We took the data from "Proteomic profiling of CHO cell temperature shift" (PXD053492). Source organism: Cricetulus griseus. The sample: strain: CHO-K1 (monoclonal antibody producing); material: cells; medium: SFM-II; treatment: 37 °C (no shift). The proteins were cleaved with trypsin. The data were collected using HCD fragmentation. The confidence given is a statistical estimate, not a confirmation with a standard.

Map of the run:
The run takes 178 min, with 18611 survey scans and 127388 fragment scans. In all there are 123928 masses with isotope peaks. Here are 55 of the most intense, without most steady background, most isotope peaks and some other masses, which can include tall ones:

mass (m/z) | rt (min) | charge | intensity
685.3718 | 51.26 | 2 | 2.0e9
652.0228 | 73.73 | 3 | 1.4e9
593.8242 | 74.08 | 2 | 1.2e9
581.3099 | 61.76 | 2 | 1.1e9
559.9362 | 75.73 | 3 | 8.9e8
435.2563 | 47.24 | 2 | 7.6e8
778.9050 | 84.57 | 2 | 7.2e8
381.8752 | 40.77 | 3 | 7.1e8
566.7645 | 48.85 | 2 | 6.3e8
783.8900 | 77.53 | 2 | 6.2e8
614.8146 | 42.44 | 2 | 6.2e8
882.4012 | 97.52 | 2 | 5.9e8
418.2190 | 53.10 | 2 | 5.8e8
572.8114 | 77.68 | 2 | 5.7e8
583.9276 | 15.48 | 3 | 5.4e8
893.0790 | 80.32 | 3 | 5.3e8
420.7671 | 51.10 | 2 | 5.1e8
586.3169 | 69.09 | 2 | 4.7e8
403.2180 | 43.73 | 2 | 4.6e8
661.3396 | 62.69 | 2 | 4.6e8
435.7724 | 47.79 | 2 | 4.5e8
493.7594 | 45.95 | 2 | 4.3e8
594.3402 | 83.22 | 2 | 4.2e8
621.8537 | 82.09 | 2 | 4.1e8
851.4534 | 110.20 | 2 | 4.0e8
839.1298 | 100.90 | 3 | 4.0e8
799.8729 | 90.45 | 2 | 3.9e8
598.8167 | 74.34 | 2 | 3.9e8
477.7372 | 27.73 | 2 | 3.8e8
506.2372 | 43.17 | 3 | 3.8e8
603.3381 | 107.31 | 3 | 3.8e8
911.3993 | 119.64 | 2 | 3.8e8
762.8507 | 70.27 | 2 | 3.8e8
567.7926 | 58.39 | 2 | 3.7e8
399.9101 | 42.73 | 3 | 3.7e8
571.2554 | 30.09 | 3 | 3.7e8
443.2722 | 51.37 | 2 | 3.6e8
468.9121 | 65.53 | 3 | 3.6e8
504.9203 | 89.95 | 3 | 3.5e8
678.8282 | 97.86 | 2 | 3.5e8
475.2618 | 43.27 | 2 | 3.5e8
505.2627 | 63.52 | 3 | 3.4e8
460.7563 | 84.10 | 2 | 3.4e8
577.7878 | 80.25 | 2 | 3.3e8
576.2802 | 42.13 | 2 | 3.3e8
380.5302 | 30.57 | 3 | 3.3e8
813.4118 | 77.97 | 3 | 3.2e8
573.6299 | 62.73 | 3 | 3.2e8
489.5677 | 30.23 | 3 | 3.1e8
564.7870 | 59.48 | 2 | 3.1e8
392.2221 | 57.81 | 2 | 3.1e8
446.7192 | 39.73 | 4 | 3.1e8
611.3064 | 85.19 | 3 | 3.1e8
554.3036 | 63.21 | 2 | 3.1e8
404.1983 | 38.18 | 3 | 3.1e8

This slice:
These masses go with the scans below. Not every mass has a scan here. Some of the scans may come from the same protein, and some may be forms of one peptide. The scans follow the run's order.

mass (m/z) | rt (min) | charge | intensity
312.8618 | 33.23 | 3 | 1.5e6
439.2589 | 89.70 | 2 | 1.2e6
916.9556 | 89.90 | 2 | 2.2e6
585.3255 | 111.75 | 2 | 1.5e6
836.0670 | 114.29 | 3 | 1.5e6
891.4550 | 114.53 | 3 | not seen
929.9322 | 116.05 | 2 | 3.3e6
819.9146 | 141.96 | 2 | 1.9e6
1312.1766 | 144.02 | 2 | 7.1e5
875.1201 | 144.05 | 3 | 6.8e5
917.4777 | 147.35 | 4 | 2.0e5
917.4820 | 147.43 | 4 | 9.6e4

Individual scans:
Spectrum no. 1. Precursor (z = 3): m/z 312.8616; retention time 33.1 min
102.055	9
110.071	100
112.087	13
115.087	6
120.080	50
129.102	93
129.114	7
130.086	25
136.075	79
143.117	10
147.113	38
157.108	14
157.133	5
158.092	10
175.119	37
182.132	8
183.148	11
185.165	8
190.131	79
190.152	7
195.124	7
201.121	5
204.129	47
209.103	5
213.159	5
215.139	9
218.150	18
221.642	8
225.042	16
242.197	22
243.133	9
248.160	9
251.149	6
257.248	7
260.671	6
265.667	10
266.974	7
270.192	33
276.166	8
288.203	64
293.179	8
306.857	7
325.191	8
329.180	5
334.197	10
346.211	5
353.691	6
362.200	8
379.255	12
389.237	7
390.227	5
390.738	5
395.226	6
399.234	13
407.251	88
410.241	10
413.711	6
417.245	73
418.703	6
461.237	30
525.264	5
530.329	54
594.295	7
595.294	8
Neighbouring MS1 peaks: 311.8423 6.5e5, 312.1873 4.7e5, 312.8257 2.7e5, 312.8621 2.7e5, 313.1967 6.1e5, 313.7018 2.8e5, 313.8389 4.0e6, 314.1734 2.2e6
Proposed peptides:
* RIHLELR (prob. 99%)
Source protein: Acidic leucine-rich nuclear phosphoprotein 32 family member (Anp32b, A0A8C2LFU1)
Explained peaks:
imm(H): 110.071
b_3: 407.251
y_3: 417.245
y_2: 288.203
y_4: 530.329
b_3^2+: 204.129
y_1: 175.119
b_2: 270.192
a_2: 242.197
y_1-H2O: 157.108
imm(R-NH3): 112.087
y_3-H2O: 399.234
a_3: 379.255
y_4^2+: 265.667
y_5^2+: 334.197
y_1-NH3: 158.092
LE internal: 243.133
imm(E): 102.055
LE-CO internal: 215.139
b_5^2+: 325.191
a_1: 129.114
b_3-H2O^2+: 195.124
b_3-H2O: 389.237
prec-H2O^3+: 306.857
b_4^2+: 260.671
IH internal: 251.149
b_3-NH3: 390.227
y_6^2+: 390.738

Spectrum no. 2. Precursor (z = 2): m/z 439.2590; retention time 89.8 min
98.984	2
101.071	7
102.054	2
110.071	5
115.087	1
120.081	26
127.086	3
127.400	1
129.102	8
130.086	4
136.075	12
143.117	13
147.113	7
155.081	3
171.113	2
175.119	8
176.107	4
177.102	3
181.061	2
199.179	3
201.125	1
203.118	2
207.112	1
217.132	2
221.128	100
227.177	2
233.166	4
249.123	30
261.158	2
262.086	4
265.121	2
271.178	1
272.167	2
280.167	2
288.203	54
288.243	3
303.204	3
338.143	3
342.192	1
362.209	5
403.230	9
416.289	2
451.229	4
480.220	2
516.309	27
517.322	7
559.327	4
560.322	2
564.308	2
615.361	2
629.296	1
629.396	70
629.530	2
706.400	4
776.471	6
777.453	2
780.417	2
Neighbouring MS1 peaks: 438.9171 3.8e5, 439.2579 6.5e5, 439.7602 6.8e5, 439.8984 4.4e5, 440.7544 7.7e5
Proposed peptides:
* TFLDILR (prob. 85%)
* TFLIDLR (prob. 10%)
These differ by one swap of neighbours.
Source protein: Zinc finger with KRAB and SCAN domains 2 (LOC113831970, A0A8C2MW60)
Explained peaks (first sequence):
a_2: 221.128
y_5: 629.396
y_2: 288.203
b_2: 249.123
y_4: 516.309
imm(F): 120.081
y_1: 175.119
y_6: 776.471
b_3: 362.209
FL-CO internal: 233.166
IL-CO internal: 199.179
FL internal: 261.158
IL internal: 227.177
y_2-NH3: 271.178
Likely co-fragmented peptide: EHALLAYTLGVK, charge 3, m/z 438.92; its peaks: y_1 147.113, y_3 303.204, b_3 338.143, y_4 416.289, b_4 451.229

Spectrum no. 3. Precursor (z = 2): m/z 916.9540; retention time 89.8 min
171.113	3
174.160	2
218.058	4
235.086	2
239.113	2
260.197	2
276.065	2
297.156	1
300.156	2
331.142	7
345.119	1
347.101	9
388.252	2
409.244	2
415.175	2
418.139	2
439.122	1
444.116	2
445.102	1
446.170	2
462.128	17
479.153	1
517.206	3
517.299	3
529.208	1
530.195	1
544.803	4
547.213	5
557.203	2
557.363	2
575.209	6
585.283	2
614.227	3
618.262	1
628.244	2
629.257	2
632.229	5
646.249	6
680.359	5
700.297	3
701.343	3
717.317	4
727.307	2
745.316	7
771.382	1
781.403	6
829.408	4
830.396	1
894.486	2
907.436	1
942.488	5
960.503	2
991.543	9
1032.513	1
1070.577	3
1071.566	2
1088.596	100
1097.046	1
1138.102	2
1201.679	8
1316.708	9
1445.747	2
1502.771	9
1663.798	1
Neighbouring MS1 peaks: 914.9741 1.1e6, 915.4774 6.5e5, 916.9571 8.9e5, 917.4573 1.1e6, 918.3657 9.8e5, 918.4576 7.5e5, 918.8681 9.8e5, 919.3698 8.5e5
Proposed peptides:
* AVC[Carbamidomethyl]GEDLPPLTYEQLK (prob. 99%)
Source protein: Lanosterol 14-alpha demethylase (LOC100762189, G3GXG4)
Explained peaks:
y_9: 1088.596
C[Carbamidomethyl]GED internal: 462.128
y_13: 1502.771
y_11: 1316.708
y_8: 991.543
C[Carbamidomethyl]GE internal: 347.101
y_10: 1201.679
b_3: 331.142
b_7: 745.316
y_6: 781.403
b_6: 632.229
y_5: 680.359
C[Carbamidomethyl]G internal: 218.058
a_7: 717.317
y_9^2+: 544.803
y_9-H2O: 1070.577
y_4: 517.299
b_5: 517.206
b_6-H2O: 614.227
b_2: 171.113
b_7-H2O: 727.307
y_12: 1445.747
y_3: 388.252
VC[Carbamidomethyl]GE internal: 446.170
y_9-NH3: 1071.566
PPLT internal: 409.244
y_7: 894.486
y_2: 260.197

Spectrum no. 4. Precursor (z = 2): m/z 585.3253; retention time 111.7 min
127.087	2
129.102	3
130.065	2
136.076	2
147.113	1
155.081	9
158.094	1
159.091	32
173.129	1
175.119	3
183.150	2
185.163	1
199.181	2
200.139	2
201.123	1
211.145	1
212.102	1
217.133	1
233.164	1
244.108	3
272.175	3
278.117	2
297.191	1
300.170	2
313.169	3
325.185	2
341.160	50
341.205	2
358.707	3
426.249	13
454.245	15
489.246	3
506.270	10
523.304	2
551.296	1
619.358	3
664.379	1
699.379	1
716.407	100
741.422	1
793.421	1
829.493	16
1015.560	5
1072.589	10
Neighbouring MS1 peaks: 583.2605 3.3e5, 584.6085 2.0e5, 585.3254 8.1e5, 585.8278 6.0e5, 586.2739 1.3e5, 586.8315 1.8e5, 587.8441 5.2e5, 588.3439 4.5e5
Proposed peptides:
* PGWLPLPSFR (prob. 99%)
Source protein: Lanosterol 14-alpha demethylase (LOC100762189, G3GXG4)
Explained peaks:
y_6: 716.407
b_3: 341.160
imm(W): 159.091
y_7: 829.493
b_4: 454.245
a_4: 426.249
y_9: 1072.589
y_4: 506.270
b_2: 155.081
y_8: 1015.560
y_4-NH3: 489.246
WL-CO internal: 272.175
y_5: 619.358
y_1: 175.119
GW internal: 244.108
a_3: 313.169
y_6^2+: 358.707
LP-CO internal: 183.150
WL internal: 300.170
a_2: 127.087
a_5: 523.304
LP internal: 211.145
b_6: 664.379
b_5: 551.296
y_6-NH3: 699.379
y_1-NH3: 158.094

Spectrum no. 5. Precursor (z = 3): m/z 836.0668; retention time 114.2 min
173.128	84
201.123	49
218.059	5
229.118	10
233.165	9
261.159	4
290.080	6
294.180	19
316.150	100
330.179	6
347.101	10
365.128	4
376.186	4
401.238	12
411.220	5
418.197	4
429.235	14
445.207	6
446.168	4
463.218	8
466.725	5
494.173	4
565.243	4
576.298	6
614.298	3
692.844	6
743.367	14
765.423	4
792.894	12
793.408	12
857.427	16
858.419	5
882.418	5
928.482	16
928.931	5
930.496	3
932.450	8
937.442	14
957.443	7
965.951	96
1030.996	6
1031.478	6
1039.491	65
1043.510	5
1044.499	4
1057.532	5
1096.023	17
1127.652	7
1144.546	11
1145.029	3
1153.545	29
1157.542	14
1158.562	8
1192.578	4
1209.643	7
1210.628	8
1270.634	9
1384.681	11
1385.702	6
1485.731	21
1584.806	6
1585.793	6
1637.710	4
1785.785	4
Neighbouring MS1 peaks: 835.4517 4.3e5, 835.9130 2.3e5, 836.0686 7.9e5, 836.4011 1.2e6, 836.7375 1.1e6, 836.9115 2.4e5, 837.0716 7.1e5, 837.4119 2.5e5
Proposed peptides:
* SLDLFGC[Carbamidomethyl]EVTNLNDYRESVFK (prob. 99%)
Source protein: Acidic leucine-rich nuclear phosphoprotein 32 family member (Anp32b, A0A8C2LFU1)
Explained peaks:
b_3: 316.150
y_16^2+: 965.951
a_2: 173.128
y_17^2+: 1039.491
b_2: 201.123
y_19^2+: 1153.545
y_12: 1485.731
y_2: 294.180
y_18^2+: 1096.023
y_7: 928.482
y_14^2+: 857.427
y_9: 1157.542
b_4: 429.235
y_12^2+: 743.367
y_15^2+: 937.442
a_4: 401.238
y_13^2+: 792.894
y_11: 1384.681
y_19-H2O^2+: 1144.546
LD internal: 229.118
GC[Carbamidomethyl]E internal: 347.101
y_10: 1270.634
LF-CO internal: 233.165
ESVF internal: 463.218
y_16-NH3^2+: 957.443
C[Carbamidomethyl]E internal: 290.080
y_13: 1584.806
y_11^2+: 692.844
b_5: 576.298
y_15-NH3^2+: 928.931
b_4-H2O: 411.220
y_8: 1043.510
GC[Carbamidomethyl] internal: 218.059
DLF internal: 376.186
FGC[Carbamidomethyl]E internal: 494.173
y_6: 765.423
FGC[Carbamidomethyl] internal: 365.128
GC[Carbamidomethyl]EV internal: 446.168
LF internal: 261.159
y_19-NH3^2+: 1145.029

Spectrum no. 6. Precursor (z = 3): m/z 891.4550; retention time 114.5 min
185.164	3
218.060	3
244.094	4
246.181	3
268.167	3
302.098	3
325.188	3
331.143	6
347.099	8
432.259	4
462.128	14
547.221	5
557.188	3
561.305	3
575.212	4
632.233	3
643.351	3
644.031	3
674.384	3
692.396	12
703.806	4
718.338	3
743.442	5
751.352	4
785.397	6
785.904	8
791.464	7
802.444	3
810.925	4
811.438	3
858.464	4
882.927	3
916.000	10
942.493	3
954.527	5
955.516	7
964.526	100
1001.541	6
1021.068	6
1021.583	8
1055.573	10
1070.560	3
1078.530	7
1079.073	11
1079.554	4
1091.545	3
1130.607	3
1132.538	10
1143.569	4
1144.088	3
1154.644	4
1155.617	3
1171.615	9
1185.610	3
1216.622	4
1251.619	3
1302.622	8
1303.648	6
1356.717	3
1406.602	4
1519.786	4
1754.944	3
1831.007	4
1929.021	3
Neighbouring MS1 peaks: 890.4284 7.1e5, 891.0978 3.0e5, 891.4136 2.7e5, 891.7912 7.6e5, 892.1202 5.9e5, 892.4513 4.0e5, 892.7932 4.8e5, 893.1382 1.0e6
Relative to scan 3, the neutral mass is about 839.45 Da heavier. The peaks in common include scan 3's b_3 and b_6. Moved by the same mass, divided by the ion's charge: scan 3's y_8 to 1831.007 (y_15 here), y_9^2+ to 964.526 (y_16^2+ here).
Proposed peptides:
* AVC[Carbamidomethyl]GEDLPPLTYEQLKDLNLLDR (prob. 90%)
Source protein: Lanosterol 14-alpha demethylase (LOC100762189, G3GXG4)
Explained peaks:
y_16^2+: 964.526
C[Carbamidomethyl]GED internal: 462.128
y_15^2+: 916.000
y_20^2+: 1171.615
C[Carbamidomethyl]GE internal: 347.099
y_16-H2O^2+: 955.516
b_3: 331.143
y_17^2+: 1021.068
y_6: 743.442
y_7: 858.464
y_13^2+: 810.925
y_15: 1831.007
y_21^2+: 1251.619
GED internal: 302.098
C[Carbamidomethyl]G internal: 218.060
b_6: 632.233
Likely co-fragmented peptide: NEDEDSPNKLYTLVTYVPVTTFK, charge 3, m/z 891.78; its peaks: b_2 244.094, y_6 692.396, y_7 791.464, y_8 954.527, y_9 1055.573, y_10 1154.644, b_12 1406.602

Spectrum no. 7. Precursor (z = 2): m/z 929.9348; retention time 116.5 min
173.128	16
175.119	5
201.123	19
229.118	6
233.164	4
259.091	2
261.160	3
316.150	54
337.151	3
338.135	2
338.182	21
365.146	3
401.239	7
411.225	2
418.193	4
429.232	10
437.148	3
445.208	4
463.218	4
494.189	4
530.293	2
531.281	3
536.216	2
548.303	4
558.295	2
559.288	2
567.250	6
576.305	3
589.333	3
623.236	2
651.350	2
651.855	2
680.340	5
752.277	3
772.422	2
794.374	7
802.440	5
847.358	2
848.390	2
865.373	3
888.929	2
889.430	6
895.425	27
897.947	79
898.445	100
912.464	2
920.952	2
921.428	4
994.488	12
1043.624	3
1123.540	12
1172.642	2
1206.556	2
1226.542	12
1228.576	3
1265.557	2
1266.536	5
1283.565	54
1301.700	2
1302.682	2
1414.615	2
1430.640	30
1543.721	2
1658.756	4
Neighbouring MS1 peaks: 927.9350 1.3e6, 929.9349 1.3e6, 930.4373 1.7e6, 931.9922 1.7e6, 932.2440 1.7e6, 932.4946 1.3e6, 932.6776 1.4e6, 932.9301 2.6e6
Relative to scan 5, the neutral mass is about 647.32 Da lighter. Recurring here: scan 5's b_2, b_3, b_4 and b_5.
Proposed peptides:
* SLDLFGCEVTNLNDYR (prob. 99%)
Source protein: Acidic leucine-rich nuclear phosphoprotein 32 family member (Anp32b, A0A8C2LFU1)
Explained peaks:
b_3: 316.150
y_11: 1283.565
y_12: 1430.640
y_7: 895.425
y_2: 338.182
b_2: 201.123
a_2: 173.128
y_8: 994.488
y_9: 1123.540
y_10: 1226.542
b_4: 429.232
a_4: 401.239
y_6: 794.374
LD internal: 229.118
y_4: 567.250
y_5: 680.340
y_11-NH3: 1266.536
y_1: 175.119
prec-NH3^2+: 921.428
y_14: 1658.756
LF-CO internal: 233.164
a_5: 548.303
b_8: 865.373
b_5: 576.305
FGCE internal: 437.148
LF internal: 261.160
b_4-H2O: 411.225
b_8-H2O: 847.358
b_5-H2O: 558.295
y_11-H2O: 1265.557
y_13: 1543.721

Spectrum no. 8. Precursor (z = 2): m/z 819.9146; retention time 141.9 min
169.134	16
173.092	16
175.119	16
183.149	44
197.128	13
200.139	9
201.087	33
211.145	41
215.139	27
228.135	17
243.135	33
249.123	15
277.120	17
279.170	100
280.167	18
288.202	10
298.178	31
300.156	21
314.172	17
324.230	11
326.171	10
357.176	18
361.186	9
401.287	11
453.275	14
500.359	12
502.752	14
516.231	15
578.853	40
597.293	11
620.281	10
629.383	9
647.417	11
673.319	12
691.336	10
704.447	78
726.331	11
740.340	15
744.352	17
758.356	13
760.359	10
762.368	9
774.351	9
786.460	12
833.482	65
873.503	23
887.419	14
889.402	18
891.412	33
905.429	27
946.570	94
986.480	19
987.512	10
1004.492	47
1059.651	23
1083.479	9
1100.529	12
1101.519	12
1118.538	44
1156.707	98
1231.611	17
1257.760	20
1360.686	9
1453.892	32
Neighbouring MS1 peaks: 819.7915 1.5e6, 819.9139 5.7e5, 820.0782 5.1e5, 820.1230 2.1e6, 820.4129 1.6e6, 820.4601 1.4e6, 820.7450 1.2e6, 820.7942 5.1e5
Proposed peptides:
* IEGLTDEFVNLEFL (prob. 99%)
Source protein: Acidic leucine-rich nuclear phosphoprotein 32 family member (Anp32b, A0A8C2LFU1)
Explained peaks:
y_2: 279.170
b_9: 1004.492
b_10: 1118.538
b_2: 243.135
a_2: 215.139
b_8: 905.429
b_3: 300.156
b_9-H2O: 986.480
NLE internal: 357.176
b_11: 1231.611
b_7-H2O: 740.340
b_8-H2O: 887.419
b_7: 758.356
b_10-H2O: 1100.529
b_10-NH3: 1101.519
FVN internal: 361.186

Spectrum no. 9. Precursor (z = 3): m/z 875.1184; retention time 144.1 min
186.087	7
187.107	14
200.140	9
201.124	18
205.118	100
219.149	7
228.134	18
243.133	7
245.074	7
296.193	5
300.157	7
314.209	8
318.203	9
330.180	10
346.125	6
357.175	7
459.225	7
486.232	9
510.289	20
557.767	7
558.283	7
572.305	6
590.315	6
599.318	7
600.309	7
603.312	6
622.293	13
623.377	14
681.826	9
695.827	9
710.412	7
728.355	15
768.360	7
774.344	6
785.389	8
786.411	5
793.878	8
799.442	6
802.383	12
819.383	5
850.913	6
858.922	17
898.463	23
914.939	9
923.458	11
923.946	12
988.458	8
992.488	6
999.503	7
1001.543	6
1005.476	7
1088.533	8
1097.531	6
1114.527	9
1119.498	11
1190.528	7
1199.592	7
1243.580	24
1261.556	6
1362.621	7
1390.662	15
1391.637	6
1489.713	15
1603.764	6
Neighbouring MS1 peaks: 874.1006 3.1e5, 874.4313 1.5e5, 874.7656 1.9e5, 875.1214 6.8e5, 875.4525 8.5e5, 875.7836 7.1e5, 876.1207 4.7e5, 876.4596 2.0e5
Proposed peptides:
* ANDGKIEGLTDEFVNLEFLSLISV (prob. 99%)
Source protein: Acidic leucine-rich nuclear phosphoprotein 32 family member (Anp32b, A0A8C2LFU1)
Explained peaks:
y_2: 205.118
b_12: 1243.580
b_9: 898.463
NL internal: 228.134
LS internal: 201.124
b_16^2+: 858.922
b_7: 728.355
b_14: 1489.713
b_13: 1390.662
y_2-H2O: 187.107
b_12^2+: 622.293
b_15^2+: 802.383
b_17^2+: 923.458
b_13^2+: 695.827
b_11: 1114.527
b_17-NH3^2+: 914.939
b_5: 486.232
y_3: 318.203
NL-CO internal: 200.140
b_8: 785.389
LSL internal: 314.209
b_15-NH3^2+: 793.878
b_18-NH3^2+: 988.458
b_20-NH3^2+: 1088.533
b_2: 186.087
IE internal: 243.133
b_6^2+: 300.157
b_11^2+: 557.767
b_10: 999.503
b_6: 599.318
NLE internal: 357.175
b_8-NH3: 768.360
DE internal: 245.074
b_11-NH3: 1097.531
TDE internal: 346.125
b_15: 1603.764

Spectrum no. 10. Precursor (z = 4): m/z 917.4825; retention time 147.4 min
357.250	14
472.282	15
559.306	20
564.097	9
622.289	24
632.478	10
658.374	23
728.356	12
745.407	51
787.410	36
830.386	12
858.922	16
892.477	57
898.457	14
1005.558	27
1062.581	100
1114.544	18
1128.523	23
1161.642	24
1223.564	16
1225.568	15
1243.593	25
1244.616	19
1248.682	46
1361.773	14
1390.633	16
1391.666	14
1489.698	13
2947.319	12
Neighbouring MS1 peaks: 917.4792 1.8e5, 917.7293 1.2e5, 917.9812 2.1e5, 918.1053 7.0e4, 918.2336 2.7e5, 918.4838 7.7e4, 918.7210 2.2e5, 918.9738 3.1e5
Relative to scan 9, this peptide measures about 1043.57 Da heavier. The peaks in common include that scan's b_7, b_9, b_11, b_12, b_12^2+, b_13, b_14 and b_16^2+. Shifted by that mass: scan 9's y_2 to 1248.682 (y_12 here), y_3 to 1361.773 (y_13 here).
Proposed peptides:
* ANDGKIEGLTDEFVNLEFLSLISVGLFSVSDLPK (prob. 99%)
Source protein: Acidic leucine-rich nuclear phosphoprotein 32 family member (Anp32b, A0A8C2LFU1)
Explained peaks:
y_10: 1062.581
y_8: 892.477
y_7: 745.407
y_12: 1248.682
y_9: 1005.558
b_12: 1243.593
b_12^2+: 622.289
y_11: 1161.642
y_6: 658.374
y_5: 559.306
b_23-H2O^2+: 1244.616
b_11: 1114.544
b_13: 1390.633
b_16^2+: 858.922
b_12-H2O: 1225.568
y_4: 472.282
y_13: 1361.773
b_9: 898.457
y_3: 357.250
b_14: 1489.698
b_7: 728.356

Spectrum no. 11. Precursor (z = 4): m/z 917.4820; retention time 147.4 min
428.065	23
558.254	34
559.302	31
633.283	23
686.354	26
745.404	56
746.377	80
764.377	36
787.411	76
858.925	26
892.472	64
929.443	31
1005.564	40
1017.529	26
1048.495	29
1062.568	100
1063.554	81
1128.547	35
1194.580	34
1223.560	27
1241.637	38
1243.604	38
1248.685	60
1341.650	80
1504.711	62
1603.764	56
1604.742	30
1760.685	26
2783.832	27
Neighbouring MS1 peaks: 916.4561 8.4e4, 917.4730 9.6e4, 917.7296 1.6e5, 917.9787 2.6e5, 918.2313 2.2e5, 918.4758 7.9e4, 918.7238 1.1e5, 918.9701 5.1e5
Same precursor as scan 10 and at about the same time. Shared peaks include that scan's b_12, b_16^2+, y_5, y_7, y_8, y_9, y_10 and y_12.
Proposed peptides:
* ANDGKIEGLTDEFVNLEFLSLISVGLFSVSDLPK (prob. 90%)
Source protein: Acidic leucine-rich nuclear phosphoprotein 32 family member (Anp32b, A0A8C2LFU1)
Explained peaks:
y_10: 1062.568
y_8: 892.472
y_12: 1248.685
b_15: 1603.764
y_7: 745.404
y_9: 1005.564
b_12: 1243.604
y_5: 559.302
b_16^2+: 858.925

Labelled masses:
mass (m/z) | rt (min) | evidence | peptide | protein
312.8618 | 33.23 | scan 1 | RIHLELR | Anp32b
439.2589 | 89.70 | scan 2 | TFLDILR | Zinc finger with KRAB and SCAN domains 2 (A0A8C2MW60)
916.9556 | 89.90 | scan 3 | AVC[Carbamidomethyl]GEDLPPLTYEQLK | Lanosterol 14-alpha demethylase (G3GXG4)
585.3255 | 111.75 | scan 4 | PGWLPLPSFR | Lanosterol 14-alpha demethylase (G3GXG4)
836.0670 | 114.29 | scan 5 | SLDLFGC[Carbamidomethyl]EVTNLNDYRESVFK | Anp32b
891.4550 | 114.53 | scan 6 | AVC[Carbamidomethyl]GEDLPPLTYEQLKDLNLLDR | Lanosterol 14-alpha demethylase (G3GXG4)
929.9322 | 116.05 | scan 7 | SLDLFGCEVTNLNDYR | Anp32b
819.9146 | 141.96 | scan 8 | IEGLTDEFVNLEFL | Anp32b
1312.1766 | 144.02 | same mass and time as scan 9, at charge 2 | ANDGKIEGLTDEFVNLEFLSLISV | Anp32b
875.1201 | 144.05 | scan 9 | ANDGKIEGLTDEFVNLEFLSLISV | Anp32b
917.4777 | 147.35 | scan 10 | ANDGKIEGLTDEFVNLEFLSLISVGLFSVSDLPK | Anp32b
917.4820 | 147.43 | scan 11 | ANDGKIEGLTDEFVNLEFLSLISVGLFSVSDLPK | Anp32b

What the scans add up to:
- Scans 1, 5, 7, 8, 9, 10 and 11: 6 peptides of Acidic leucine-rich nuclear phosphoprotein 32 family member (Anp32b, A0A8C2LFU1). These scans cover residues 6-12, 29-62 and 117-137 of its 272 residues.
- Scans 3, 4 and 6: 3 peptides of Lanosterol 14-alpha demethylase (LOC100762189, G3GXG4). These scans cover residues 242-251 and 343-365 of its 503 residues.